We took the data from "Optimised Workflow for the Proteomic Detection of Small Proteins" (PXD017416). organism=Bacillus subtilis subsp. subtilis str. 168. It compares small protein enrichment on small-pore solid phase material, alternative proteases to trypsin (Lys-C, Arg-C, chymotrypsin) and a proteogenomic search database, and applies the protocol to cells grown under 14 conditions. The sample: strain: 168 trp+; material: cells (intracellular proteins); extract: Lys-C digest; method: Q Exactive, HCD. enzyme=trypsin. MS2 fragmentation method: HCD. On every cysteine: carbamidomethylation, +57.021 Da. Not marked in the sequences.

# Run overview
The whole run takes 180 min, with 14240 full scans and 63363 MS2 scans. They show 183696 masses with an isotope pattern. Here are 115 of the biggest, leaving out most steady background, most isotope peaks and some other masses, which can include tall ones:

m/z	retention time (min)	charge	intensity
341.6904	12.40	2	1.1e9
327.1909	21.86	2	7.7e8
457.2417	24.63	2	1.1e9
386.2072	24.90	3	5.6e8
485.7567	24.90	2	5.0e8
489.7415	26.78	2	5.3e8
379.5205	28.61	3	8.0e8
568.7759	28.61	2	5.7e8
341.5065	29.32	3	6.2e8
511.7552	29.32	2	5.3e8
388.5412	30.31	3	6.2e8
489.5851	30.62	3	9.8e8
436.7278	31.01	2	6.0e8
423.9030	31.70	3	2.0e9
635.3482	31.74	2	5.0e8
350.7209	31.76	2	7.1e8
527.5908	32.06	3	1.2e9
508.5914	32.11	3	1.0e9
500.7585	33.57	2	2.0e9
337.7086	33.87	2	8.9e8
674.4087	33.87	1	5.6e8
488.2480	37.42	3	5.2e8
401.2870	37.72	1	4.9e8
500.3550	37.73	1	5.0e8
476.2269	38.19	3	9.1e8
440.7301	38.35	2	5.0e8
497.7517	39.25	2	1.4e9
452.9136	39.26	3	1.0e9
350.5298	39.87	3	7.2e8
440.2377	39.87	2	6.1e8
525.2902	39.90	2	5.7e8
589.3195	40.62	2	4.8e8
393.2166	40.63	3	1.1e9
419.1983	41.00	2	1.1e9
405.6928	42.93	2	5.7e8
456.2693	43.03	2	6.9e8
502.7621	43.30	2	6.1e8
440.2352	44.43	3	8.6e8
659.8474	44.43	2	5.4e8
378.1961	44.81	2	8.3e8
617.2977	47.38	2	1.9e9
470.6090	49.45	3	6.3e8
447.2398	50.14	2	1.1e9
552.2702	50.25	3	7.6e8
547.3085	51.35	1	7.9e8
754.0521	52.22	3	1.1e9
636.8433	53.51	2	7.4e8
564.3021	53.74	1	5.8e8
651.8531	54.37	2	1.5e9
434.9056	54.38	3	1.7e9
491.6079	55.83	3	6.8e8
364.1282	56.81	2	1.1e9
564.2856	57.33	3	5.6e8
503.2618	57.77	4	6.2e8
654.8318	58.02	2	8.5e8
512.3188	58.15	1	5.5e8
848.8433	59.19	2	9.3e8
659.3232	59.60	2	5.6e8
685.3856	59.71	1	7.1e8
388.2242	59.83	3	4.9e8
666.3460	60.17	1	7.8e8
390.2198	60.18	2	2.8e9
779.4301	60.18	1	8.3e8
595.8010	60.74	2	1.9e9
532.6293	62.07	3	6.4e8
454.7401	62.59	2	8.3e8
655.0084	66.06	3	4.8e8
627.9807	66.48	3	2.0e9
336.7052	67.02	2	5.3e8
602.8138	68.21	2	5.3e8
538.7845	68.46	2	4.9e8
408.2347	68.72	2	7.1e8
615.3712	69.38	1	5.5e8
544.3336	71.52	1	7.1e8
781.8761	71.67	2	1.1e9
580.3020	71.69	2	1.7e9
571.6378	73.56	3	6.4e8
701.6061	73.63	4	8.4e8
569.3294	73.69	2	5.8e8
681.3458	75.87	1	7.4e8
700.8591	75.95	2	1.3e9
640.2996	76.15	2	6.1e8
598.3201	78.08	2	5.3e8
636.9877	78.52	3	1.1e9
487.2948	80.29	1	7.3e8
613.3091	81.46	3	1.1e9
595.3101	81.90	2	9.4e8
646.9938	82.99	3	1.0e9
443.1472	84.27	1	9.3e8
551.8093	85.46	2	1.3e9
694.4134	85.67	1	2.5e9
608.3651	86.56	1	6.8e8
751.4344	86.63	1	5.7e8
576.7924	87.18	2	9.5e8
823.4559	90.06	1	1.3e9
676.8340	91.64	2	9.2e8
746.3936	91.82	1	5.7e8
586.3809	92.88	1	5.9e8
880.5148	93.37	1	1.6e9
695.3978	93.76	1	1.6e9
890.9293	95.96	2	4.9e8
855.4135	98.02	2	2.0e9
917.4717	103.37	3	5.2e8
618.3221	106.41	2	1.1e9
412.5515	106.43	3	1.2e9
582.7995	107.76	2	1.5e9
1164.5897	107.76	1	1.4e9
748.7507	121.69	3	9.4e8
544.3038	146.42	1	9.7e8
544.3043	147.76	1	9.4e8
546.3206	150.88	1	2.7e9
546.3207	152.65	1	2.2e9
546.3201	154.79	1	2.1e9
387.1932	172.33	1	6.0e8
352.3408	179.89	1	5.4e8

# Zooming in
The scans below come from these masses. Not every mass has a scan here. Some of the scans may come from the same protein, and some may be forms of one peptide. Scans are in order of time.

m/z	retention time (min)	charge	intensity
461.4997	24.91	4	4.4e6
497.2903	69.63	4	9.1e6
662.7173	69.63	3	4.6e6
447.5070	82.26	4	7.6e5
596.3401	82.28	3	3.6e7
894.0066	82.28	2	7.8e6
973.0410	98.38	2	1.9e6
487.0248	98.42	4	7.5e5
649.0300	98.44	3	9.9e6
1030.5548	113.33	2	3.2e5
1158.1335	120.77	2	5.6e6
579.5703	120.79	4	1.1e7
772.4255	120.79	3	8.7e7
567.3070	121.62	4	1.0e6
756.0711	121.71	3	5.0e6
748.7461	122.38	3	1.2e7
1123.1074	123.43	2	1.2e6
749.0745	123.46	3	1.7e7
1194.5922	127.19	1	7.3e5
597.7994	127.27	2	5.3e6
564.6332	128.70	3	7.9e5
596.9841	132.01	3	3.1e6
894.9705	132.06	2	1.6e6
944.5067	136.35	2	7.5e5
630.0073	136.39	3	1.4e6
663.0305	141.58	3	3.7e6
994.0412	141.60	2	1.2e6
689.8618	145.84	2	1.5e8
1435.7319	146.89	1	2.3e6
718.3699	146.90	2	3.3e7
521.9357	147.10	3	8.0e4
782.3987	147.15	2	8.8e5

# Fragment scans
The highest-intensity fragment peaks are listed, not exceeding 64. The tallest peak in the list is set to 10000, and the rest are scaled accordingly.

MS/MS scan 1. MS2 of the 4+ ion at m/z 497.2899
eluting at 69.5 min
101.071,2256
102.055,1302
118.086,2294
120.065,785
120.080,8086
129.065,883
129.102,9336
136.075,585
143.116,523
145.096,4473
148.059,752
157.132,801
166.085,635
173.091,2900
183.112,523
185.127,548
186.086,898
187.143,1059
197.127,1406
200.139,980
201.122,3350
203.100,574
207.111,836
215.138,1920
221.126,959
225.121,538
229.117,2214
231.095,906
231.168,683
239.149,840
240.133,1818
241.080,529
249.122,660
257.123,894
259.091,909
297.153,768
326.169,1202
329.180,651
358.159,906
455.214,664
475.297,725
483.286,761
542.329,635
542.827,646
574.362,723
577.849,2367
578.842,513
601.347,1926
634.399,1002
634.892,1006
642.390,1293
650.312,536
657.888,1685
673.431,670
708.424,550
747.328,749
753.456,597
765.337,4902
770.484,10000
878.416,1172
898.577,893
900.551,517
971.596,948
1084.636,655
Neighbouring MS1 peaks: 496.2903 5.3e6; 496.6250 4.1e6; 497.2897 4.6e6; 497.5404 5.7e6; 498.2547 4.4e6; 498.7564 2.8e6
Explained peaks: y4 at 475.297; y5 +V at 574.362; y6 +V at 673.431; y7 +P at 770.484; y8 +K at 898.577; y10++ +GQ at 542.329; y11++ +A at 577.849; b2 +VE at 229.117; b3 +E at 358.159; y1-H2O at 129.102; y2-H2O at 200.139; y7-NH3 at 753.456; a2 at 201.122; internal AGQ at 257.123; Imm-Q at 101.071; Imm-E at 102.055; Imm-F at 120.080; y10++ 13C at 542.827
Ranking:
#1 VEELTFIAGQKPVVTRAK (0.99)
Source protein: Large ribosomal subunit protein uL5 (rplE, P12877)

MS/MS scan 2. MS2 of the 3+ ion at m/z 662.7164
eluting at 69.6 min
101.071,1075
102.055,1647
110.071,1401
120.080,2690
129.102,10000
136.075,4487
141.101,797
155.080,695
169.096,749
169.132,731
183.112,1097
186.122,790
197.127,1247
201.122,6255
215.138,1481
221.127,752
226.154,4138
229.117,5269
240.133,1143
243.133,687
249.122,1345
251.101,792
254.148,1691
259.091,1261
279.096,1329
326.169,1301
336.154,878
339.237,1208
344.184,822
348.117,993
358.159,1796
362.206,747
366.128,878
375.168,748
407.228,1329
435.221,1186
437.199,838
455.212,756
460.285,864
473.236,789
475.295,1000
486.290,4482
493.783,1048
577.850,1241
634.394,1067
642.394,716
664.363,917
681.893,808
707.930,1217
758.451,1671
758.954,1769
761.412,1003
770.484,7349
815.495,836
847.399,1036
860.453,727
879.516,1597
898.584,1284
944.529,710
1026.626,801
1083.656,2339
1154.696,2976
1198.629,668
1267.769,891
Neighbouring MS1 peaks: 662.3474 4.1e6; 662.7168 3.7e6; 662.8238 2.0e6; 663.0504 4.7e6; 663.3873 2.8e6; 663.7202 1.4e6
Same neutral mass as scan 1, at another charge and at about the same time. Recurring here: scan 1's b2, b3, y4, y7, y8 and y11++.
Explained peaks: y4 at 475.295; y7 +PVV at 770.484; y8 +K at 898.584; y9 +Q at 1026.626; y10 +G at 1083.656; y11 +A at 1154.696; y11++ at 577.850; y12 +I at 1267.769; y12++ at 634.394; y13++ +F at 707.930; y14++ +T at 758.451; y16++ +EL at 879.516; b2 +VE at 229.117; b3 +E at 358.159; y1-H2O at 129.102; b11-H2O at 1198.629; a2 at 201.122; internal LTF at 362.206; Imm-Q at 101.071; Imm-E at 102.055; Imm-F at 120.080; y14++ 13C at 758.954
Ranking:
#1 VEELTFIAGQKPVVTRAK (0.99)
Source protein: Large ribosomal subunit protein uL5 (rplE, P12877)

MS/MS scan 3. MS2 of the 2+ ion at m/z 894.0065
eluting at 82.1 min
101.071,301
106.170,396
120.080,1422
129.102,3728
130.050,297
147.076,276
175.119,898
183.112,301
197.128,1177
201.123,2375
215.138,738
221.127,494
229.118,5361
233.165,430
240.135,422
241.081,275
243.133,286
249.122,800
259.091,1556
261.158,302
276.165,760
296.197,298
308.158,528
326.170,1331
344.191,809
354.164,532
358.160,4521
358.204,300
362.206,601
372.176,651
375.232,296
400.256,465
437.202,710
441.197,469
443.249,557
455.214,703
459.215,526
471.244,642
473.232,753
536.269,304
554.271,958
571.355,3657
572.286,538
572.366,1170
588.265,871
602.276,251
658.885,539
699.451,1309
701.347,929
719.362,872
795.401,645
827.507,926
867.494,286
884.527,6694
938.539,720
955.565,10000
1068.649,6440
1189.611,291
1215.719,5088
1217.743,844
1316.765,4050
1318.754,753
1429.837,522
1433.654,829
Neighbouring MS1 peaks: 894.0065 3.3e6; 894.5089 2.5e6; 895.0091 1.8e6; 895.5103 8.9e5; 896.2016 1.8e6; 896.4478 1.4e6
Against scan 2, this peptide measures about 199.13 Da lighter. The peaks in common include scan 2's b2 and b3. Moved by the same mass: that scan's y4 to 276.165 (y2 here), y7 to 571.355 (y5 here), y8 to 699.451 (y6 here), y9 to 827.507 (y7 here), y10 to 884.527 (y8 here).
Explained peaks: y1 +R at 175.119; y2 +T at 276.165; y3 +V at 375.232; y5 +PV at 571.355; y6 +K at 699.451; y7 +Q at 827.507; y8 +G at 884.527; y9 +A at 955.565; y10 +I at 1068.649; y11 +F at 1215.719; y12 +T at 1316.765; y12++ at 658.885; y13 +L at 1429.837; b2 +VE at 229.118; b3 +E at 358.160; b4 +L at 471.244; b5 +T at 572.286; b6 +F at 719.362; y3-NH3 at 358.204; y8-NH3 at 867.494; y9-NH3 at 938.539; b6-H2O at 701.347; a2 at 201.123; a4 at 443.249; internal PV at 197.128; internal LT at 215.138; internal TF-CO at 221.127; internal FI-CO at 233.165; internal EE-H2O at 241.081; internal EL at 243.133; internal TF at 249.122; internal EE at 259.091; internal FI at 261.158; internal PVV at 296.197; internal EEL-H2O at 354.164; internal LTF at 362.206; internal EEL at 372.176; Imm-Q at 101.071; Imm-F at 120.080
Ranking:
#1 VEELTFIAGQKPVVTR (0.99)
Source protein: Large ribosomal subunit protein uL5 (rplE, P12877)

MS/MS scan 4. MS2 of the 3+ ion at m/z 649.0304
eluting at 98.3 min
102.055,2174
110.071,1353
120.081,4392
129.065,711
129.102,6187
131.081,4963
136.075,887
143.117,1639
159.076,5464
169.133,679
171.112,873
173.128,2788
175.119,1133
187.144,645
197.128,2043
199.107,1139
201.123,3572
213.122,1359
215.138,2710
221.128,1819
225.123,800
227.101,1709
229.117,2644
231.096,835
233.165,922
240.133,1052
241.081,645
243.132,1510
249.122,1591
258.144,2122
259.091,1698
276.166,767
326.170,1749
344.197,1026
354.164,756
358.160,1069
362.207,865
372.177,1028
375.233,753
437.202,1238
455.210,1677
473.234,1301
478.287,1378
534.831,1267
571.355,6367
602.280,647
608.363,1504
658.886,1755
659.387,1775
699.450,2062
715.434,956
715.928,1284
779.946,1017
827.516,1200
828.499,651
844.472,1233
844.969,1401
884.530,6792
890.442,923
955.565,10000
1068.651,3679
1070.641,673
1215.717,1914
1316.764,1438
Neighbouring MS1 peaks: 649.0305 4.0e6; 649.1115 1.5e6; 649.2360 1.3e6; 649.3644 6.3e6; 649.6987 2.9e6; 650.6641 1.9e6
Relative to scan 3, the neutral mass is about 158.07 Da heavier. Recurring here: scan 3's y6, y7, y8, y9, y10, y11, y12 and y12++.
Explained peaks: y1 +R at 175.119; y2 +T at 276.166; y3 +V at 375.233; y5 +PV at 571.355; y6 +K at 699.450; y7 +Q at 827.516; y8 +G at 884.530; y9 +A at 955.565; y9++ at 478.287; y10 +I at 1068.651; y10++ at 534.831; y11 +F at 1215.717; y11++ at 608.363; y12 +T at 1316.764; y12++ at 658.886; y13++ +L at 715.434; y14++ +E at 779.946; y15++ +E at 844.472; b2 +SA at 159.076; b3 +V at 258.144; b3-H2O at 240.133; a2 at 131.081; internal AG at 129.065; internal AV-CO at 143.117; internal PV-CO at 169.133; internal AV at 171.112; internal VT-CO at 173.128; internal LT-CO at 187.144; internal PV at 197.128; internal VT at 201.123; internal LT at 215.138; internal TF-CO at 221.128; internal EL-H2O at 225.123; internal VE at 229.117; internal EE-CO at 231.096; internal EE-H2O at 241.081; internal EL at 243.132; internal TF at 249.122; internal EE at 259.091; internal LTF-H2O at 344.197; internal EEL-H2O at 354.164; internal VEE at 358.160; internal LTF at 362.207; internal EEL at 372.177; Imm-E at 102.055; Imm-F at 120.081; y12++ 13C at 659.387; y15++ 13C at 844.969
Ranking:
#1 SAVEELTFIAGQKPVVTR (0.99)
Source protein: Large ribosomal subunit protein uL5 (rplE, P12877)

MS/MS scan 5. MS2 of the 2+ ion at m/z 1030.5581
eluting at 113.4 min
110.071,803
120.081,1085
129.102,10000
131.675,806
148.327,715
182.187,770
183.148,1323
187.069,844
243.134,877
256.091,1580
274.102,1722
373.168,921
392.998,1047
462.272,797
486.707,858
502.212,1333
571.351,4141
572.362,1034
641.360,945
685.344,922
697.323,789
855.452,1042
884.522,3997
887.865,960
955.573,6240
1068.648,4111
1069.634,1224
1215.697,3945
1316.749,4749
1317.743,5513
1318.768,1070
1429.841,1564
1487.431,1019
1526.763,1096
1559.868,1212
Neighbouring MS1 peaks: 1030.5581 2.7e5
Relative to scan 4, the neutral mass is about 115.03 Da heavier. Recurring here: that scan's y5, y8, y9, y10, y11 and y12. Shifted by that mass: scan 4's b2 to 274.102 (b3 here), b3 to 373.168 (b4 here).
Explained peaks: y5 at 571.351; y8 +GQK at 884.522; y9 +A at 955.573; y10 +I at 1068.648; y11 +F at 1215.697; y12 +T at 1316.749; y13 +L at 1429.841; b3 +DSA at 274.102; b4 +V at 373.168; b5 +E at 502.212; b3-H2O at 256.091; internal EL at 243.134; Imm-F at 120.081; y12 13C at 1317.743
Ranking:
#1 DSAVEELTFIAGQKPVVTR (0.99)
Source protein: Large ribosomal subunit protein uL5 (rplE, P12877)

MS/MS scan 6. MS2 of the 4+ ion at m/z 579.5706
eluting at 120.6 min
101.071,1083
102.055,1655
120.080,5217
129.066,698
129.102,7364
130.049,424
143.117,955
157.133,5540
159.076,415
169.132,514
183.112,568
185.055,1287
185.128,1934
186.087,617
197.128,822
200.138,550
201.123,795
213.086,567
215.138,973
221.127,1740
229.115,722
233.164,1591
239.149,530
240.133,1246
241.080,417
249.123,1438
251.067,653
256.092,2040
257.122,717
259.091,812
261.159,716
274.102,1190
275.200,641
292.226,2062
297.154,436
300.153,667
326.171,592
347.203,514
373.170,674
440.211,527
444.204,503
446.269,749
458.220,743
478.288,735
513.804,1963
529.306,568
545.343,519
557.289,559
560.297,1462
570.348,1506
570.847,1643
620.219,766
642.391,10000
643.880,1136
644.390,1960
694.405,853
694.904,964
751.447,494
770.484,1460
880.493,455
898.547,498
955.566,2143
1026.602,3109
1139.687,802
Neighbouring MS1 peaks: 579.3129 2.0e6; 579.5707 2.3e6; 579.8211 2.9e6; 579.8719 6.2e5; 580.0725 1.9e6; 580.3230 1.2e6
Explained peaks: y3 +TRA at 347.203; y4 +V at 446.269; y5 +V at 545.343; y6 +P at 642.391; y7 +K at 770.484; y8 +Q at 898.547; y9 +G at 955.566; y9++ at 478.288; y10 +A at 1026.602; y10++ at 513.804; y11 +I at 1139.687; y11++ at 570.348; y12++ +F at 643.880; y13++ +T at 694.405; b2 +AI at 185.128; b3 +D at 300.153; b5 +SA at 458.220; b6 +V at 557.289; b5-H2O at 440.211; a2 at 157.133; internal AG at 129.066; internal SA at 159.076; internal PV-CO at 169.132; internal VT-H2O at 183.112; internal GQ at 186.087; internal PV at 197.128; internal VT at 201.123; internal LT at 215.138; internal TF-CO at 221.127; internal FI-CO at 233.164; internal EE-H2O at 241.080; internal TF at 249.123; internal DSA-H2O at 256.092; internal AGQ at 257.122; internal EE at 259.091; internal FI at 261.159; internal DSA at 274.102; internal DSAV at 373.170; Imm-Q at 101.071; Imm-E at 102.055; Imm-F at 120.080; y11++ 13C at 570.847; y13++ 13C at 694.904
Ranking:
#1 AIDSAVEELTFIAGQKPVVTRA (0.99)
Source protein: Large ribosomal subunit protein uL5 (rplE, P12877)

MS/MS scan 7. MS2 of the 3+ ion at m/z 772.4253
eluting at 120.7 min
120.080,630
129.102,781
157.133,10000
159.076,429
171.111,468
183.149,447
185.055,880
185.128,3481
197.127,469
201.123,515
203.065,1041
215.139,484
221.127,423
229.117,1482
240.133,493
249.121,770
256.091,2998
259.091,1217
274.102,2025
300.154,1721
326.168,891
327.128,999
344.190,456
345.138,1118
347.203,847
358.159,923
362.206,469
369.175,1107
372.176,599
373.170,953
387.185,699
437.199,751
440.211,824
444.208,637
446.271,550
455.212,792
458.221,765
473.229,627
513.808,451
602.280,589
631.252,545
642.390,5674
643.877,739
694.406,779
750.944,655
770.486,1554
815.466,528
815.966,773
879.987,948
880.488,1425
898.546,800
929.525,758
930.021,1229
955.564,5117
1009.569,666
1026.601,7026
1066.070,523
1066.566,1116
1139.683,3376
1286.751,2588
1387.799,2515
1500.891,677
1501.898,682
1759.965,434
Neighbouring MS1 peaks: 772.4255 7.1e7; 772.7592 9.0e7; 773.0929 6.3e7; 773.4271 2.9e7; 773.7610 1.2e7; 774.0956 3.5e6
The same neutral mass as scan 6, in a different charge state and at about the same time. Recurring here: that scan's y7, y8, y9, y10, y10++, y11, y12++ and y13++.
Explained peaks: y3 +TRA at 347.203; y4 +V at 446.271; y6 +PV at 642.390; y7 +K at 770.486; y8 +Q at 898.546; y9 +G at 955.564; y10 +A at 1026.601; y10++ at 513.808; y11 +I at 1139.683; y12 +F at 1286.751; y12++ at 643.877; y13 +T at 1387.799; y13++ at 694.406; y14 +L at 1500.891; y14++ at 750.944; y15++ +E at 815.466; y16++ +E at 879.987; y17++ +V at 929.525; y20++ +DSA at 1066.070; b2 +AI at 185.128; b3 +D at 300.154; b4 +S at 387.185; b5 +A at 458.221; y10-NH3 at 1009.569; b4-H2O at 369.175; b5-H2O at 440.211; a2 at 157.133; internal SA at 159.076; internal AV at 171.111; internal DS-H2O at 185.055; internal PV at 197.127; internal VT at 201.123; internal DS at 203.065; internal LT at 215.139; internal TF-CO at 221.127; internal ID at 229.117; internal TF at 249.121; internal DSA-H2O at 256.091; internal EE at 259.091; internal DSA at 274.102; internal VEE at 358.159; internal LTF at 362.206; internal EEL at 372.176; internal DSAV at 373.170; Imm-F at 120.080; y15++ 13C at 815.966; y16++ 13C at 880.488; y17++ 13C at 930.021; y20++ 13C at 1066.566; y14 13C at 1501.898
Ranking:
#1 AIDSAVEELTFIAGQKPVVTRA (0.99)
Source protein: Large ribosomal subunit protein uL5 (rplE, P12877)

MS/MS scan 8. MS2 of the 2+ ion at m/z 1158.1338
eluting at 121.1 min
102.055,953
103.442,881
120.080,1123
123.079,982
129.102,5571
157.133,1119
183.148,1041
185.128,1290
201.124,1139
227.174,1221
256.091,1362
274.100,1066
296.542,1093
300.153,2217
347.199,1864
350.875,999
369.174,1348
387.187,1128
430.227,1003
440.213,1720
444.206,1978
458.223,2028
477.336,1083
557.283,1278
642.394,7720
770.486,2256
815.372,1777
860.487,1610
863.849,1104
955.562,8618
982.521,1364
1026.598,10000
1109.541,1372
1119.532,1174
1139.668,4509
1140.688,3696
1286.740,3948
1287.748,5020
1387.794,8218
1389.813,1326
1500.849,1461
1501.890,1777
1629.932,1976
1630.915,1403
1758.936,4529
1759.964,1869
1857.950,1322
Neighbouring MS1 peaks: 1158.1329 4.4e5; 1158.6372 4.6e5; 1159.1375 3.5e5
Same neutral mass as scan 6, in a different charge state. Recurring here: that scan's b5, b6, y3, y6, y7, y9, y10 and y11.
Explained peaks: y3 +TRA at 347.199; y6 +PVV at 642.394; y7 +K at 770.486; y9 +GQ at 955.562; y10 +A at 1026.598; y11 +I at 1139.668; y12 +F at 1286.740; y13 +T at 1387.794; y15 +EL at 1629.932; y16 +E at 1758.936; b2 +AI at 185.128; b3 +D at 300.153; b4 +S at 387.187; b5 +A at 458.223; b6 +V at 557.283; b8 +EE at 815.372; b4-H2O at 369.174; b5-H2O at 440.213; a2 at 157.133; a5 at 430.227; internal DSA-H2O at 256.091; internal DSA at 274.100; Imm-E at 102.055; Imm-F at 120.080; y12 13C at 1287.748
Ranking:
#1 AIDSAVEELTFIAGQKPVVTRA (0.99)
Source protein: Large ribosomal subunit protein uL5 (rplE, P12877)

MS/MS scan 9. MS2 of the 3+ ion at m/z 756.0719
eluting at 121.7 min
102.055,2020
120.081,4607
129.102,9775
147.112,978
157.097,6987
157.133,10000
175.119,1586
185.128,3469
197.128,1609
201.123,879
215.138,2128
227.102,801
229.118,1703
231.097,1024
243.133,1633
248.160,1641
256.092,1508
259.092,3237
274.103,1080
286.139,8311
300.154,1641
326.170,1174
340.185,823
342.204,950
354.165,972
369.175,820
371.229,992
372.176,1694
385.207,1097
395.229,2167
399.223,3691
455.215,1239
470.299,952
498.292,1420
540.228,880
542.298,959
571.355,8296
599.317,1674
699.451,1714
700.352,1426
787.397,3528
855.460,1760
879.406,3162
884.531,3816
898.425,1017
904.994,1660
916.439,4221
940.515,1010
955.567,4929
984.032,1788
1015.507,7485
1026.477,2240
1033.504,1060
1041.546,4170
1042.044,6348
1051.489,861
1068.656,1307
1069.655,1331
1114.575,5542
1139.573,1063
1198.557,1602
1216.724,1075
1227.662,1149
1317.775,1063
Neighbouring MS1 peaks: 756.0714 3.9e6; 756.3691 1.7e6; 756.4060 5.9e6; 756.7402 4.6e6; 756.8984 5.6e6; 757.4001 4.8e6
Relative to scan 7, this peptide measures about 49.06 Da lighter. The peaks in common include that scan's b2 and b3. Shifted by that mass, divided by the ion's charge: scan 7's y16++ to 855.460 (y15++ here), y17++ to 904.994 (y16++ here), y20++ to 1041.546 (y19++ here).
Explained peaks: y1 +R at 175.119; y5 at 571.355; y6 +K at 699.451; y8 +GQ at 884.531; y9 +A at 955.567; y10 +I at 1068.656; y15++ at 855.460; y16++ +V at 904.994; y17++ +A at 940.515; y18++ +S at 984.032; y19++ +D at 1041.546; b2 +AI at 185.128; b3 +D at 300.154; b10 at 1051.489; b11 +F at 1198.557; b4-H2O at 369.175; a2 at 157.133; internal DSA-H2O at 256.092; internal DSA at 274.103; Imm-E at 102.055; Imm-F at 120.081; y19++ 13C at 1042.044; y10 13C at 1069.655
Ranking:
#1 AIDSAVEELTFIAGQKPVVTR with a sodium ion in place of a proton (+21.982 Da) (unlocalised) (0.90)
Source protein: Large ribosomal subunit protein uL5 (rplE, P12877)

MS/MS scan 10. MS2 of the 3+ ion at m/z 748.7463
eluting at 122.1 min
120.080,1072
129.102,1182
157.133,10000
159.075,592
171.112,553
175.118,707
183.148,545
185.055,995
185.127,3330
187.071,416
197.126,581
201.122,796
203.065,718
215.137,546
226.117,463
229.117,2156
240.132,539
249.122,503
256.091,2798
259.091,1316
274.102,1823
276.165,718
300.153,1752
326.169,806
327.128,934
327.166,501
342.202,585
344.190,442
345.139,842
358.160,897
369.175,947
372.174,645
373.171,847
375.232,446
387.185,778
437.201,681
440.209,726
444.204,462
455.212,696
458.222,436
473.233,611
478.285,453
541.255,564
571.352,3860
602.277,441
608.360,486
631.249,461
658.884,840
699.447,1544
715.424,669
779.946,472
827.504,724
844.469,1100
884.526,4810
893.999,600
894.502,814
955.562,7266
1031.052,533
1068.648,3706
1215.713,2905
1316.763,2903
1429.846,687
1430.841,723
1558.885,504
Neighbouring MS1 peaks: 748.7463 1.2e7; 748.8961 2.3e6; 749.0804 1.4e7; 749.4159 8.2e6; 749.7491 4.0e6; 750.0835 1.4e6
Against scan 9, this peptide measures about 21.98 Da lighter. Shared peaks include that scan's b2, b3, y1, y5, y6, y8, y9 and y10. Shifted by that mass, divided by the ion's charge: scan 9's y15++ to 844.469, y16++ to 893.999.
Explained peaks: y1 +R at 175.118; y2 +T at 276.165; y3 +V at 375.232; y5 +PV at 571.352; y6 +K at 699.447; y7 +Q at 827.504; y8 +G at 884.526; y9 +A at 955.562; y9++ at 478.285; y10 +I at 1068.648; y11 +F at 1215.713; y11++ at 608.360; y12 +T at 1316.763; y12++ at 658.884; y13 +L at 1429.846; y13++ at 715.424; y14 +E at 1558.885; y14++ at 779.946; y15++ +E at 844.469; y16++ +V at 893.999; b2 +AI at 185.127; b3 +D at 300.153; b4 +S at 387.185; b5 +A at 458.222; b4-H2O at 369.175; b5-H2O at 440.209; a2 at 157.133; internal SA at 159.075; internal AV at 171.112; internal DS-H2O at 185.055; internal PV at 197.126; internal VT at 201.122; internal DS at 203.065; internal LT at 215.137; internal ID at 229.117; internal TF at 249.122; internal DSA-H2O at 256.091; internal EE at 259.091; internal DSA at 274.102; internal VEE at 358.160; internal EEL at 372.174; internal DSAV at 373.171; Imm-F at 120.080; y16++ 13C at 894.502; y13 13C at 1430.841
Ranking:
#1 AIDSAVEELTFIAGQKPVVTR (0.99)
Source protein: Large ribosomal subunit protein uL5 (rplE, P12877)

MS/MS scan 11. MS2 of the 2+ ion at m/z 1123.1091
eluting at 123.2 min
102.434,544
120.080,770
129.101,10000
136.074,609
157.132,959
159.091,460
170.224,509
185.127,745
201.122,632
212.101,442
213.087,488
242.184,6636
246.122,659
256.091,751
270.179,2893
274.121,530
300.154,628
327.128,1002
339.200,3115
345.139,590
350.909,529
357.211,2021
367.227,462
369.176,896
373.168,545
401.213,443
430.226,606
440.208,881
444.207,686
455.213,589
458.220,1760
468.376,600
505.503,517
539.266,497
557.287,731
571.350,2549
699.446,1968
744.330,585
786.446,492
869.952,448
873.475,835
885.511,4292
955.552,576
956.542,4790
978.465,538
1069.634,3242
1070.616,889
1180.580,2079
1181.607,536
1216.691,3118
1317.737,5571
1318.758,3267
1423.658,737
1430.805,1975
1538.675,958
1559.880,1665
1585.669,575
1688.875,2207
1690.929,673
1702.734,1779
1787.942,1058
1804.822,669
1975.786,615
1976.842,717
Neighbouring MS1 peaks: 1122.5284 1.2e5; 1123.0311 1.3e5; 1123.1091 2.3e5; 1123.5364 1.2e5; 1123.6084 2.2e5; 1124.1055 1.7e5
Against scan 10, the neutral mass is about 0.99 Da heavier. Shared peaks include that scan's b2, b3, b5, y5 and y6. Moved by the same mass: that scan's y8 to 885.511, y9 to 956.542, y10 to 1069.634, y11 to 1216.691, y12 to 1317.737.
Explained peaks: y5 at 571.350; y6 +K at 699.446; y8 +GQ(+0.98) at 885.511; y9 +A at 956.542; y10 +I at 1069.634; y11 +F at 1216.691; y12 +T at 1317.737; y13 +L at 1430.805; y14 +E at 1559.880; b2 +AI at 185.127; b3 +D at 300.154; b5 +SA at 458.220; b6 +V at 557.287; b4-H2O at 369.176; b5-H2O at 440.208; a2 at 157.132; a5 at 430.226; internal DSAV at 373.168; Imm-F at 120.080
Ranking:
#1 AIDSAVEELTFIAGQ(+0.98)KPVVTR (0.98)
Source protein: Large ribosomal subunit protein uL5 (rplE, P12877)

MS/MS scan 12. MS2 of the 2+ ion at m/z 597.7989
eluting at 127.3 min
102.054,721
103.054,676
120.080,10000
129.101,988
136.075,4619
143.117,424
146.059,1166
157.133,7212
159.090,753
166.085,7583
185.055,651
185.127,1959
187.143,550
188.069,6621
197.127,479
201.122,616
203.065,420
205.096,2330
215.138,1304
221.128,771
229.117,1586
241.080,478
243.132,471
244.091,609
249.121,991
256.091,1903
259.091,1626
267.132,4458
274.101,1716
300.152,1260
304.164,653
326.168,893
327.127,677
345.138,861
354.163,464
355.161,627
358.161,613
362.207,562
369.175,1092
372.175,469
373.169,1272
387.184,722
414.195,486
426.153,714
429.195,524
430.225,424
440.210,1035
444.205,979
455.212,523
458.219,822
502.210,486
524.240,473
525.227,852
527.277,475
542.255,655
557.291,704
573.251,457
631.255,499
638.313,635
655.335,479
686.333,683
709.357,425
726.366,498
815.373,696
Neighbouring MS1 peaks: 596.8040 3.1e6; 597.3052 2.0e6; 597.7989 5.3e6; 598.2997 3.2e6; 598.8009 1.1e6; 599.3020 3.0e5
Relative to scan 10, this peptide measures about 1049.63 Da lighter. The peaks in common include scan 10's b2, b3, b4 and b5. Shifted by that mass: that scan's y11 to 166.085 (y1 here), y12 to 267.132 (y2 here).
Explained peaks: y1 +F at 166.085; y2 +T at 267.132; b2 +AI at 185.127; b3 +D at 300.152; b4 +S at 387.184; b5 +A at 458.219; b6 +V at 557.291; b7 +E at 686.333; b8 +E at 815.373; y2-H2O at 249.121; y3-H2O at 362.207; b4-H2O at 369.175; b5-H2O at 440.210; a2 at 157.133; a5 at 430.225; internal DS-H2O at 185.055; internal LT-CO at 187.143; internal LT-H2O at 197.127; internal ID-CO at 201.122; internal DS at 203.065; internal LT at 215.138; internal ID at 229.117; internal EE-H2O at 241.080; internal EL at 243.132; internal DSA-H2O at 256.091; internal EE at 259.091; internal DSA at 274.101; internal EEL-H2O at 354.163; internal VEE at 358.161; internal EEL at 372.175; internal DSAV at 373.169; internal AVEE at 429.195; Imm-E at 102.054; Imm-F at 120.080
Ranking:
#1 AIDSAVEELTF (0.99)
Source protein: Large ribosomal subunit protein uL5 (rplE, P12877)

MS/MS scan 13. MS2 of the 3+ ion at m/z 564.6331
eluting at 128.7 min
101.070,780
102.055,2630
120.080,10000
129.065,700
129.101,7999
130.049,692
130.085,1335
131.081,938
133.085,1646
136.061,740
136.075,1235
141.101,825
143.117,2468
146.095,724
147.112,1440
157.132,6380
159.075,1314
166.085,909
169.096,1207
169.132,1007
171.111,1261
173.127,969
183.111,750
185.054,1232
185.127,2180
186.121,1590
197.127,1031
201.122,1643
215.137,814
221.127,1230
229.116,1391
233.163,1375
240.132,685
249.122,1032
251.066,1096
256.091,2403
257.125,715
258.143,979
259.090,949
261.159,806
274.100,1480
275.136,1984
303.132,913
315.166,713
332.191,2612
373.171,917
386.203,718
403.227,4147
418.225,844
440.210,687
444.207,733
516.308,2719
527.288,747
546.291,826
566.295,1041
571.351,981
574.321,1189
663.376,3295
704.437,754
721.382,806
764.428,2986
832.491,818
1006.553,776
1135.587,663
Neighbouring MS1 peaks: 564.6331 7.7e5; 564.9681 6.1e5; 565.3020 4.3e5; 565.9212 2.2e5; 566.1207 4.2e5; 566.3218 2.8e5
Against scan 12, the neutral mass is about 497.29 Da heavier. Recurring here: scan 12's b2. Moved by the same mass: scan 12's y1 to 663.376 (y6 here), y2 to 764.428 (y7 here).
Explained peaks: y1 +K at 147.112; y3 +GQ at 332.191; y4 +A at 403.227; y5 +I at 516.308; y6 +F at 663.376; y7 +T at 764.428; y9 +EL at 1006.553; y10 +E at 1135.587; b2 +AI at 185.127; y1-H2O at 129.101; y1-NH3 at 130.085; y2-NH3 at 258.143; y3-NH3 at 315.166; y4-NH3 at 386.203; b5-H2O at 440.210; a2 at 157.132; internal AG at 129.065; internal SA-CO at 131.081; internal AV-CO at 143.117; internal SA at 159.075; internal AV at 171.111; internal LT-H2O at 197.127; internal ID-CO at 201.122; internal LT at 215.137; internal TF-CO at 221.127; internal ID at 229.116; internal FI-CO at 233.163; internal TF at 249.122; internal DSA-H2O at 256.091; internal EE at 259.090; internal FI at 261.159; internal DSA at 274.100; internal DSAV at 373.171; Imm-Q at 101.070; Imm-E at 102.055; Imm-F at 120.080
Ranking:
#1 AIDSAVEELTFIAGQK (0.99)
Source protein: Large ribosomal subunit protein uL5 (rplE, P12877)

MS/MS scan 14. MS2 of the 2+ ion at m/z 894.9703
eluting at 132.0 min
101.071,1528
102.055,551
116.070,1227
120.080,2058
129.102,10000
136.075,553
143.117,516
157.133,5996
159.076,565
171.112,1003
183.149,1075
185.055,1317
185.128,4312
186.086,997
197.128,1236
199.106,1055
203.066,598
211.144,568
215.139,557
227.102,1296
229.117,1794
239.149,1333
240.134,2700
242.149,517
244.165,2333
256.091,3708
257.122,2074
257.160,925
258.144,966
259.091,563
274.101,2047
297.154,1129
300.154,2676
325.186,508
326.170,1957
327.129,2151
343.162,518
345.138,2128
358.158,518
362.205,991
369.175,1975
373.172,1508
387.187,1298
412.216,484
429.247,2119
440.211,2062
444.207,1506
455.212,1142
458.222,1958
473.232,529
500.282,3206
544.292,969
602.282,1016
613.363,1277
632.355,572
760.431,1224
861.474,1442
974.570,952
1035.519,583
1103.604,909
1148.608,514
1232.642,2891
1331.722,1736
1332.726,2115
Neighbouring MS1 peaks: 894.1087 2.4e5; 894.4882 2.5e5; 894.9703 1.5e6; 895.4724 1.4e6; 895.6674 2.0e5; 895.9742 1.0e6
Against scan 13, this peptide measures about 97.05 Da heavier. Recurring here: scan 13's b2. Shifted by that mass: scan 13's y1 to 244.165 (y2 here), y3 to 429.247 (y4 here), y4 to 500.282 (y5 here), y5 to 613.363 (y6 here), y6 to 760.431 (y7 here).
Explained peaks: y1 +P at 116.070; y2 +K at 244.165; y4 +GQ at 429.247; y5 +A at 500.282; y6 +I at 613.363; y7 +F at 760.431; y8 +T at 861.474; y9 +L at 974.570; y10 +E at 1103.604; y11 +E at 1232.642; y12 +V at 1331.722; b2 +AI at 185.128; b3 +D at 300.154; b4 +S at 387.187; b5 +A at 458.222; y4-NH3 at 412.216; b4-H2O at 369.175; b5-H2O at 440.211; a2 at 157.133; internal AV-CO at 143.117; internal SA at 159.076; internal AV at 171.112; internal DS-H2O at 185.055; internal GQ at 186.086; internal LT-H2O at 197.128; internal DS at 203.066; internal LT at 215.139; internal ID at 229.117; internal SAV-H2O at 240.134; internal IAG at 242.149; internal DSA-H2O at 256.091; internal AGQ at 257.122; internal QK at 257.160; internal SAV at 258.144; internal EE at 259.091; internal DSA at 274.101; internal VEE at 358.158; internal LTF at 362.205; internal DSAV at 373.172; Imm-Q at 101.071; Imm-E at 102.055; Imm-F at 120.080; y12 13C at 1332.726
Ranking:
#1 AIDSAVEELTFIAGQKP (0.99)
Source protein: Large ribosomal subunit protein uL5 (rplE, P12877)

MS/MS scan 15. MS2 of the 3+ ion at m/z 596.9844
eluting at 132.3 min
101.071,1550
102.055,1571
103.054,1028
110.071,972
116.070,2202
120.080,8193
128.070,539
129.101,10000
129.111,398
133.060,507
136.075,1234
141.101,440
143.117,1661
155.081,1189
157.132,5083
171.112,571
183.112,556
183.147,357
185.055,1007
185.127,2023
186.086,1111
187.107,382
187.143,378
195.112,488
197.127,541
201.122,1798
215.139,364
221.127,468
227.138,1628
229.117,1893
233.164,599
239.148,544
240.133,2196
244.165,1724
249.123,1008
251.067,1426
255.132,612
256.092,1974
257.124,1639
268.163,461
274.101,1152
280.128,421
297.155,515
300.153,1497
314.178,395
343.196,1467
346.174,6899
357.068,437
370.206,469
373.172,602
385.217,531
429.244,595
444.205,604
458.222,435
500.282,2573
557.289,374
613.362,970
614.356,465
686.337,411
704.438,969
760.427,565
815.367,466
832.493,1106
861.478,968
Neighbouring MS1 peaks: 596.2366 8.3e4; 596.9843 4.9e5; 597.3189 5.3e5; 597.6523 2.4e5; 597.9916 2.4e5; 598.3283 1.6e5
Same neutral mass as scan 14, in a different charge state and at about the same time. The peaks in common include that scan's b5, y1, y2, y4, y5, y6, y7 and y8.
Explained peaks: y1 +P at 116.070; y2 +K at 244.165; y4 +GQ at 429.244; y5 +A at 500.282; y6 +I at 613.362; y7 +F at 760.427; y8 +T at 861.478; b2 +AI at 185.127; b3 +D at 300.153; b5 +SA at 458.222; b6 +V at 557.289; b7 +E at 686.337; b8 +E at 815.367; y2-NH3 at 227.138; a2 at 157.132; internal DSA-H2O at 256.092; internal AGQ at 257.124; internal DSA at 274.101; internal GQK at 314.178; internal IAGQ at 370.206; internal DSAV at 373.172; internal AGQK at 385.217; Imm-Q at 101.071; Imm-E at 102.055; Imm-F at 120.080
Ranking:
#1 AIDSAVEELTFIAGQKP (0.99)
Source protein: Large ribosomal subunit protein uL5 (rplE, P12877)

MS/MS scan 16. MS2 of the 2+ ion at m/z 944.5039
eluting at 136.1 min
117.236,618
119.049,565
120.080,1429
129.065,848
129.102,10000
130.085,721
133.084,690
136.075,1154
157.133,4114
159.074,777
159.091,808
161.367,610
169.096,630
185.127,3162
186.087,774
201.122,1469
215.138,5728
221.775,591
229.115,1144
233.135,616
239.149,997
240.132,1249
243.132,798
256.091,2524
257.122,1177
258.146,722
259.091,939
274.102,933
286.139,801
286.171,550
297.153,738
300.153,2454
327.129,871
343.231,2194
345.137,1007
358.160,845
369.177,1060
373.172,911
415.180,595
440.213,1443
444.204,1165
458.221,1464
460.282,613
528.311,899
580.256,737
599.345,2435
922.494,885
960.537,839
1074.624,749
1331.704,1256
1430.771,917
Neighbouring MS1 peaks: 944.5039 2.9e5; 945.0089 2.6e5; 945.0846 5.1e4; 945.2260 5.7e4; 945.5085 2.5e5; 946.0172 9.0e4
Compared with scan 15, this peptide measures about 99.06 Da heavier. Shared peaks include scan 15's b2, b3 and b5. Moved by the same mass: that scan's y1 to 215.138 (y2 here), y2 to 343.231 (y3 here), y4 to 528.311 (y5 here), y5 to 599.345 (y6 here), y8 to 960.537 (y9 here).
Explained peaks: y2 +PV at 215.138; y3 +K at 343.231; y5 +GQ at 528.311; y6 +A at 599.345; y9 +TFI at 960.537; y12 +EEL at 1331.704; y13 +V at 1430.771; b2 +AI at 185.127; b3 +D at 300.153; b5 +SA at 458.221; b4-H2O at 369.177; b5-H2O at 440.213; a2 at 157.133; internal AG at 129.065; internal SA at 159.074; internal GQ at 186.087; internal ID-CO at 201.122; internal ID at 229.115; internal EL at 243.132; internal DSA-H2O at 256.091; internal AGQ at 257.122; internal EE at 259.091; internal DSA at 274.102; internal VEE at 358.160; internal DSAV at 373.172; Imm-F at 120.080
Ranking:
#1 AIDSAVEELTFIAGQKPV (0.99)
Source protein: Large ribosomal subunit protein uL5 (rplE, P12877)

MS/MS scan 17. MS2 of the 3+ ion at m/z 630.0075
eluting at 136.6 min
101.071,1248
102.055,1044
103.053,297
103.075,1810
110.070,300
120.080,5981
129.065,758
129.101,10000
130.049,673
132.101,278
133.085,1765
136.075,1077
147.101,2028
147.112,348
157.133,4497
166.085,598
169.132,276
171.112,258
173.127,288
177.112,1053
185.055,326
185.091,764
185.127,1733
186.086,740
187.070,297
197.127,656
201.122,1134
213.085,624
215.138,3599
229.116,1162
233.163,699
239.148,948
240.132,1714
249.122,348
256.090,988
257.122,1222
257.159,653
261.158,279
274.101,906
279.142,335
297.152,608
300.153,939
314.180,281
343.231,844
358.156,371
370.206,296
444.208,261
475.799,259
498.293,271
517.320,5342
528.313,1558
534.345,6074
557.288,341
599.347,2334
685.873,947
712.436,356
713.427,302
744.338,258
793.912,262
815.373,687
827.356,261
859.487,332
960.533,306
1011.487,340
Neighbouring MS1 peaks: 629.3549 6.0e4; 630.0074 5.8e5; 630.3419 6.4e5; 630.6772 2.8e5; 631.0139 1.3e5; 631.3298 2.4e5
The same neutral mass as scan 16, in a different charge state and at about the same time. The peaks in common include scan 16's b2, b3, y2, y3, y5, y6 and y9.
Explained peaks: y2 +PV at 215.138; y3 +K at 343.231; y5 +GQ at 528.313; y6 +A at 599.347; y7 +I at 712.436; y8 +F at 859.487; y9 +T at 960.533; b2 +AI at 185.127; b3 +D at 300.153; b6 +SAV at 557.288; b8 +EE at 815.373; y2-H2O at 197.127; b10-H2O at 1011.487; a2 at 157.133; internal DSA-H2O at 256.090; internal AGQ at 257.122; internal DSA at 274.101; internal GQK at 314.180; internal VEE at 358.156; internal IAGQ at 370.206; Imm-Q at 101.071; Imm-E at 102.055; Imm-F at 120.080
Ranking:
#1 AIDSAVEELTFIAGQKPV (0.99)
Source protein: Large ribosomal subunit protein uL5 (rplE, P12877)

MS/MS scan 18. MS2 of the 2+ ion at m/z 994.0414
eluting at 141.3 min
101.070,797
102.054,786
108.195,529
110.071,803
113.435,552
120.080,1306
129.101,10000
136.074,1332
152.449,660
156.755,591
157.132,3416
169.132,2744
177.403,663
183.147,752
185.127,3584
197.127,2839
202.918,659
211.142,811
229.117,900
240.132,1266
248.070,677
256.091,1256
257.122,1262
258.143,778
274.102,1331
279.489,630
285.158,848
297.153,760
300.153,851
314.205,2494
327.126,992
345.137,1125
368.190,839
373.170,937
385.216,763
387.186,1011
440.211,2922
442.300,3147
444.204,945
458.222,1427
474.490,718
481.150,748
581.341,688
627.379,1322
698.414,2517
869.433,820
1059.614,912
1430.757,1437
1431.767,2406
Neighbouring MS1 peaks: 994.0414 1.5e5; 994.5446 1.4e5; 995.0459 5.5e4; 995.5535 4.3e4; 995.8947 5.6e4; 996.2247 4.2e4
Compared with scan 17, the neutral mass is about 99.07 Da heavier. The peaks in common include scan 17's b2 and b3. Shifted by that mass: that scan's y2 to 314.205 (y3 here), y3 to 442.300 (y4 here), y5 to 627.379 (y6 here), y6 to 698.414 (y7 here), y9 to 1059.614 (y10 here).
Explained peaks: y3 +PVV at 314.205; y4 +K at 442.300; y6 +GQ at 627.379; y7 +A at 698.414; y10 +TFI at 1059.614; b2 +AI at 185.127; b3 +D at 300.153; b4 +S at 387.186; b5 +A at 458.222; b5-H2O at 440.211; a2 at 157.132; internal SAV-H2O at 240.132; internal DSA-H2O at 256.091; internal AGQ at 257.122; internal SAV at 258.143; internal DSA at 274.102; internal DSAV at 373.170; internal AGQK at 385.216; Imm-Q at 101.070; Imm-E at 102.054; Imm-F at 120.080
Ranking:
#1 AIDSAVEELTFIAGQKPVV (0.99)
Source protein: Large ribosomal subunit protein uL5 (rplE, P12877)

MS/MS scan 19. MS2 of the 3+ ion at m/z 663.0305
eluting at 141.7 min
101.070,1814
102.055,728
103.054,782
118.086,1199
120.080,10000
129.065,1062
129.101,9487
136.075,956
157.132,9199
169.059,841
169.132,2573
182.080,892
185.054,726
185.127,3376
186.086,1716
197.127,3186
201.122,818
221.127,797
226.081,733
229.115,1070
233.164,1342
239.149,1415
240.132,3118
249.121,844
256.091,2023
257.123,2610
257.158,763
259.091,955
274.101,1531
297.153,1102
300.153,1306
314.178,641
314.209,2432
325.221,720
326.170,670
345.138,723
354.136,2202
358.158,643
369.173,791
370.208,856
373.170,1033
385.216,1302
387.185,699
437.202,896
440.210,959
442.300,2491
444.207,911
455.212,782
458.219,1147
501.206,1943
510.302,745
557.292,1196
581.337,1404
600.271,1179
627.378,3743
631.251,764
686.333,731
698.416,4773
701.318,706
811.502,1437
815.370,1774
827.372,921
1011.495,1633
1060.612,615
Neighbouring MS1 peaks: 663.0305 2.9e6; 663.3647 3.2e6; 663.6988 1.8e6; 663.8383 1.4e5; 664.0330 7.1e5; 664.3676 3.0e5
The same neutral mass as scan 18, at another charge and at about the same time. The peaks in common include that scan's b2, b3, b4, b5, y3, y4, y6 and y7.
Explained peaks: y1 +V at 118.086; y3 +PV at 314.209; y4 +K at 442.300; y6 +GQ at 627.378; y7 +A at 698.416; y8 +I at 811.502; b2 +AI at 185.127; b3 +D at 300.153; b4 +S at 387.185; b5 +A at 458.219; b6 +V at 557.292; b7 +E at 686.333; b8 +E at 815.370; b4-H2O at 369.173; b5-H2O at 440.210; b10-H2O at 1011.495; a2 at 157.132; internal AG at 129.065; internal PV-CO at 169.132; internal GQ at 186.086; internal PV at 197.127; internal ID-CO at 201.122; internal TF-CO at 221.127; internal ID at 229.115; internal TF at 249.121; internal DSA-H2O at 256.091; internal AGQ at 257.123; internal QK at 257.158; internal EE at 259.091; internal DSA at 274.101; internal GQK at 314.178; internal KPV at 325.221; internal VEE at 358.158; internal IAGQ at 370.208; internal DSAV at 373.170; internal AGQK at 385.216; Imm-Q at 101.070; Imm-E at 102.055; Imm-F at 120.080
Ranking:
#1 AIDSAVEELTFIAGQKPVV (0.99)
Source protein: Large ribosomal subunit protein uL5 (rplE, P12877)

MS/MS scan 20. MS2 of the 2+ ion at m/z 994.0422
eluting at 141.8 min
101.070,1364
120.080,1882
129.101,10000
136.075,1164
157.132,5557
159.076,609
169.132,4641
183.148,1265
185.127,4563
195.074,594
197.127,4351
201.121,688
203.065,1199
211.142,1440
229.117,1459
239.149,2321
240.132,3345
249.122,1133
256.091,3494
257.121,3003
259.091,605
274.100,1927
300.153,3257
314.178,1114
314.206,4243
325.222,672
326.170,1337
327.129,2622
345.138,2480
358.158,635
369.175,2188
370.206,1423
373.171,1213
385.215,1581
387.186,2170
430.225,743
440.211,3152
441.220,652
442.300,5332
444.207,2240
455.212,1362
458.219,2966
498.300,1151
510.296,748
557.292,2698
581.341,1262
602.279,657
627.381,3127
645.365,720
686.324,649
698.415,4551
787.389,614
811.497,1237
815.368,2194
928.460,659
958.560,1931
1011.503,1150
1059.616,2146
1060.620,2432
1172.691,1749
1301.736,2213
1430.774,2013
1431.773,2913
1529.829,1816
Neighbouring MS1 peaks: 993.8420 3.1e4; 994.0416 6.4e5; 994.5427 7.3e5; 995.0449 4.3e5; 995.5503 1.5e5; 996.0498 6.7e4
The same neutral mass as scan 19, at another charge and at about the same time. Recurring here: scan 19's b6, b7, b8, y3, y4, y6, y7 and y8.
Explained peaks: y3 +PVV at 314.206; y4 +K at 442.300; y6 +GQ at 627.381; y7 +A at 698.415; y8 +I at 811.497; y9 +F at 958.560; y10 +T at 1059.616; y11 +L at 1172.691; y12 +E at 1301.736; y13 +E at 1430.774; y14 +V at 1529.829; b2 +AI at 185.127; b3 +D at 300.153; b4 +S at 387.186; b5 +A at 458.219; b6 +V at 557.292; b7 +E at 686.324; b8 +E at 815.368; b9 +L at 928.460; b4-H2O at 369.175; b5-H2O at 440.211; b10-H2O at 1011.503; a2 at 157.132; a5 at 430.225; internal SA at 159.076; internal PV-CO at 169.132; internal PV at 197.127; internal ID-CO at 201.121; internal DS at 203.065; internal ID at 229.117; internal TF at 249.122; internal DSA-H2O at 256.091; internal AGQ at 257.121; internal EE at 259.091; internal DSA at 274.100; internal GQK at 314.178; internal KPV at 325.222; internal VEE at 358.158; internal IAGQ at 370.206; internal DSAV at 373.171; internal AGQK at 385.215; Imm-Q at 101.070; Imm-F at 120.080; y10 13C at 1060.620; y13 13C at 1431.773
Ranking:
#1 AIDSAVEELTFIAGQKPVV (0.99)
Source protein: Large ribosomal subunit protein uL5 (rplE, P12877)

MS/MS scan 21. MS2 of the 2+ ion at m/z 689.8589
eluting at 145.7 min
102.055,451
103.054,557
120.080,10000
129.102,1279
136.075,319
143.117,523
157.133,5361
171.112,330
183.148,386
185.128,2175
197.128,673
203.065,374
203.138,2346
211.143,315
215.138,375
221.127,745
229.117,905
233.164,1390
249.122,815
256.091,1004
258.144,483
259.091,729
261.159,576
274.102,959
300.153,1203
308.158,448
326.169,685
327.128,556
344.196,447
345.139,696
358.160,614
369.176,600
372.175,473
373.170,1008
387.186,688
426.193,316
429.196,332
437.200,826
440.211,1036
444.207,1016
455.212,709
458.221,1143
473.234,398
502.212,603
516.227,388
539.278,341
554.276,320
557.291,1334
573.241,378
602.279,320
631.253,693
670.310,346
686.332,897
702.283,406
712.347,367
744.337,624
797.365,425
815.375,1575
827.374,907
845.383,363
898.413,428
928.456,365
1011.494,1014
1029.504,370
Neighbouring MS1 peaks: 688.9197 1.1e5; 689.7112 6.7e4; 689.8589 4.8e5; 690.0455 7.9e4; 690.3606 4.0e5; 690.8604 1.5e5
Compared with scan 12, the neutral mass is about 184.12 Da heavier. Recurring here: scan 12's b2, b3, b4, b5, b6, b7 and b8.
Explained peaks: y2 +IA at 203.138; b2 +AI at 185.128; b3 +D at 300.153; b4 +S at 387.186; b5 +A at 458.221; b6 +V at 557.291; b7 +E at 686.332; b8 +E at 815.375; b9 +L at 928.456; b10 +T at 1029.504; b4-H2O at 369.176; b5-H2O at 440.211; b6-H2O at 539.278; b8-H2O at 797.365; b10-H2O at 1011.494; a2 at 157.133; internal AV-CO at 143.117; internal AV at 171.112; internal LT-H2O at 197.128; internal DS at 203.065; internal LT at 215.138; internal TF-CO at 221.127; internal ID at 229.117; internal FI-CO at 233.164; internal TF at 249.122; internal DSA-H2O at 256.091; internal SAV at 258.144; internal EE at 259.091; internal FI at 261.159; internal DSA at 274.102; internal VEE at 358.160; internal EEL at 372.175; internal DSAV at 373.170; internal AVEE at 429.196; Imm-E at 102.055; Imm-F at 120.080
Ranking:
#1 AIDSAVEELTFIA (0.99)
Source protein: Large ribosomal subunit protein uL5 (rplE, P12877)

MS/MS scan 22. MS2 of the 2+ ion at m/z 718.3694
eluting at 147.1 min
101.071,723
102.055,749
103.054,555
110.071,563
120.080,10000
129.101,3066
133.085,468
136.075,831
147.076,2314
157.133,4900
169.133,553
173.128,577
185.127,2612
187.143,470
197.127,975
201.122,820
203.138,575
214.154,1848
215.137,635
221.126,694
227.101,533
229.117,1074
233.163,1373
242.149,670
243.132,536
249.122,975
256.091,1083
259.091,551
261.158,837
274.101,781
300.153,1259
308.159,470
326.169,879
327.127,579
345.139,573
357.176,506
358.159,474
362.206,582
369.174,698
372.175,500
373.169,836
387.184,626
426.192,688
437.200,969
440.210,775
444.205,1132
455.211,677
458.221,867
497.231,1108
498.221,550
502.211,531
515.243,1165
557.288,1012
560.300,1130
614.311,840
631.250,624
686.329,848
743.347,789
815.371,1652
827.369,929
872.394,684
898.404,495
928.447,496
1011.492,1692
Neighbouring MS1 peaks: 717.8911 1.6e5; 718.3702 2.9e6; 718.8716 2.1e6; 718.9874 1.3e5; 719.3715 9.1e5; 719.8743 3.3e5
Against scan 21, the neutral mass is about 57.02 Da heavier. Shared peaks include scan 21's b2, b3, b4, b5, b6, b7, b8 and b9.
Explained peaks: y2 +AG at 147.076; b2 +AI at 185.127; b3 +D at 300.153; b4 +S at 387.184; b5 +A at 458.221; b6 +V at 557.288; b7 +E at 686.329; b8 +E at 815.371; b9 +L at 928.447; y3-H2O at 242.149; b4-H2O at 369.174; b5-H2O at 440.210; b10-H2O at 1011.492; a2 at 157.133; internal LT-CO at 187.143; internal LT-H2O at 197.127; internal ID-CO at 201.122; internal LT at 215.137; internal TF-CO at 221.126; internal ID at 229.117; internal FI-CO at 233.163; internal EL at 243.132; internal TF at 249.122; internal DSA-H2O at 256.091; internal EE at 259.091; internal FI at 261.158; internal DSA at 274.101; internal VEE at 358.159; internal LTF at 362.206; internal EEL at 372.175; internal DSAV at 373.169; Imm-E at 102.055; Imm-F at 120.080
Ranking:
#1 AIDSAVEELTFIAG (0.99)
Source protein: Large ribosomal subunit protein uL5 (rplE, P12877)

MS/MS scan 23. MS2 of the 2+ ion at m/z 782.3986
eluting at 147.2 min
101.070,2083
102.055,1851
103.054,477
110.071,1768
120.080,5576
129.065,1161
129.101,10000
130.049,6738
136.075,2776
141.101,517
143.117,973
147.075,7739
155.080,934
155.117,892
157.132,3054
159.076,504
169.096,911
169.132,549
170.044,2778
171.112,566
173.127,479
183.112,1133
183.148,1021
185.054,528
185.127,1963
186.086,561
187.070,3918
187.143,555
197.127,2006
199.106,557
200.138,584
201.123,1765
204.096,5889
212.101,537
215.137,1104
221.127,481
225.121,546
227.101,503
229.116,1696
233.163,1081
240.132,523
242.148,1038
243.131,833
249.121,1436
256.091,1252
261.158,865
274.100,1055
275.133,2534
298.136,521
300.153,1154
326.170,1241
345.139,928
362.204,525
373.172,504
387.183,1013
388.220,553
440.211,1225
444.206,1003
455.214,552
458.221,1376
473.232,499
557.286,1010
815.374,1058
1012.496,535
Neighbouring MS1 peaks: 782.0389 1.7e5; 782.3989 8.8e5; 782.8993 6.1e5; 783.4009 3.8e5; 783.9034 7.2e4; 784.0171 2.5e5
Compared with scan 22, this peptide measures about 128.06 Da heavier. The peaks in common include scan 22's b2, b3, b4, b5, b6 and b8. Shifted by that mass: that scan's y2 to 275.133 (y3 here).
Explained peaks: y1 +Q at 147.075; y2 +G at 204.096; y3 +A at 275.133; y4 +I at 388.220; b2 +AI at 185.127; b3 +D at 300.153; b4 +S at 387.183; b5 +A at 458.221; b6 +V at 557.286; b8 +EE at 815.374; y1-H2O at 129.065; y1-NH3 at 130.049; y2-H2O at 186.086; y2-NH3 at 187.070; b5-H2O at 440.211; a2 at 157.132; internal AV-CO at 143.117; internal SA at 159.076; internal AV at 171.112; internal LT-CO at 187.143; internal LT-H2O at 197.127; internal ID-CO at 201.123; internal LT at 215.137; internal TF-CO at 221.127; internal EL-H2O at 225.121; internal ID at 229.116; internal FI-CO at 233.163; internal IAG at 242.148; internal EL at 243.131; internal TF at 249.121; internal DSA-H2O at 256.091; internal FI at 261.158; internal DSA at 274.100; internal LTF at 362.204; internal DSAV at 373.172; Imm-Q at 101.070; Imm-E at 102.055; Imm-F at 120.080
Ranking:
#1 AIDSAVEELTFIAGQ (0.99)
Source protein: Large ribosomal subunit protein uL5 (rplE, P12877)

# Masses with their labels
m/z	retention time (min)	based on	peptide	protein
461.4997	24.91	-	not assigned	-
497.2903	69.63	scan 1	VEELTFIAGQKPVVTRAK	rplE
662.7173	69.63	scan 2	VEELTFIAGQKPVVTRAK	rplE
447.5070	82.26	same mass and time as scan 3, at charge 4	VEELTFIAGQKPVVTR	rplE
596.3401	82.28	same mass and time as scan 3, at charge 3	VEELTFIAGQKPVVTR	rplE
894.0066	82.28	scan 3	VEELTFIAGQKPVVTR	rplE
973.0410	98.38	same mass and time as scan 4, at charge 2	SAVEELTFIAGQKPVVTR	rplE
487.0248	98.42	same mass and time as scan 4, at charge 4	SAVEELTFIAGQKPVVTR	rplE
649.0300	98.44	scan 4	SAVEELTFIAGQKPVVTR	rplE
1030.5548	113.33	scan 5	DSAVEELTFIAGQKPVVTR	rplE
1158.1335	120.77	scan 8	AIDSAVEELTFIAGQKPVVTRA	rplE
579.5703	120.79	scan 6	AIDSAVEELTFIAGQKPVVTRA	rplE
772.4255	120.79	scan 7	AIDSAVEELTFIAGQKPVVTRA	rplE
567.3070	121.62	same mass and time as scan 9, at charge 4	AIDSAVEELTFIAGQKPVVTR, carrying a sodium ion in place of a proton (+21.982 Da) at an undetermined site	rplE
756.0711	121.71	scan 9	AIDSAVEELTFIAGQKPVVTR with a sodium ion in place of a proton (+21.982 Da) (unlocalised)	rplE
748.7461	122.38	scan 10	AIDSAVEELTFIAGQKPVVTR	rplE
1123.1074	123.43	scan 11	AIDSAVEELTFIAGQ(+0.98)KPVVTR	rplE
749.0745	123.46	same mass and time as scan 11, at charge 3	AIDSAVEELTFIAGQ(+0.98)KPVVTR	rplE
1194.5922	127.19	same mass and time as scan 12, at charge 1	AIDSAVEELTF	rplE
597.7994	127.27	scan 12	AIDSAVEELTF	rplE
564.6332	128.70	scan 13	AIDSAVEELTFIAGQK	rplE
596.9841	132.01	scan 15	AIDSAVEELTFIAGQKP	rplE
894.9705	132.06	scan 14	AIDSAVEELTFIAGQKP	rplE
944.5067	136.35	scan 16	AIDSAVEELTFIAGQKPV	rplE
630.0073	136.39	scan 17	AIDSAVEELTFIAGQKPV	rplE
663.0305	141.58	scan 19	AIDSAVEELTFIAGQKPVV	rplE
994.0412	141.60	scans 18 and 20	AIDSAVEELTFIAGQKPVV	rplE
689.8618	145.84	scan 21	AIDSAVEELTFIA	rplE
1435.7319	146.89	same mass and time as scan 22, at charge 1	AIDSAVEELTFIAG	rplE
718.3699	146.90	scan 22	AIDSAVEELTFIAG	rplE
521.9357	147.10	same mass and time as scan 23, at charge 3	AIDSAVEELTFIAGQ	rplE
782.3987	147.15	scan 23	AIDSAVEELTFIAGQ	rplE

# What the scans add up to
- Scans 1, 2, 3, 4, 5, 6, 7, 8, 9, 10, 11, 12, 13, 14, 15, 16, 17, 18, 19, 20, 21, 22 and 23: 14 peptides of Large ribosomal subunit protein uL5 (rplE, P12877). These scans cover residues 49-71 of its 179 residues.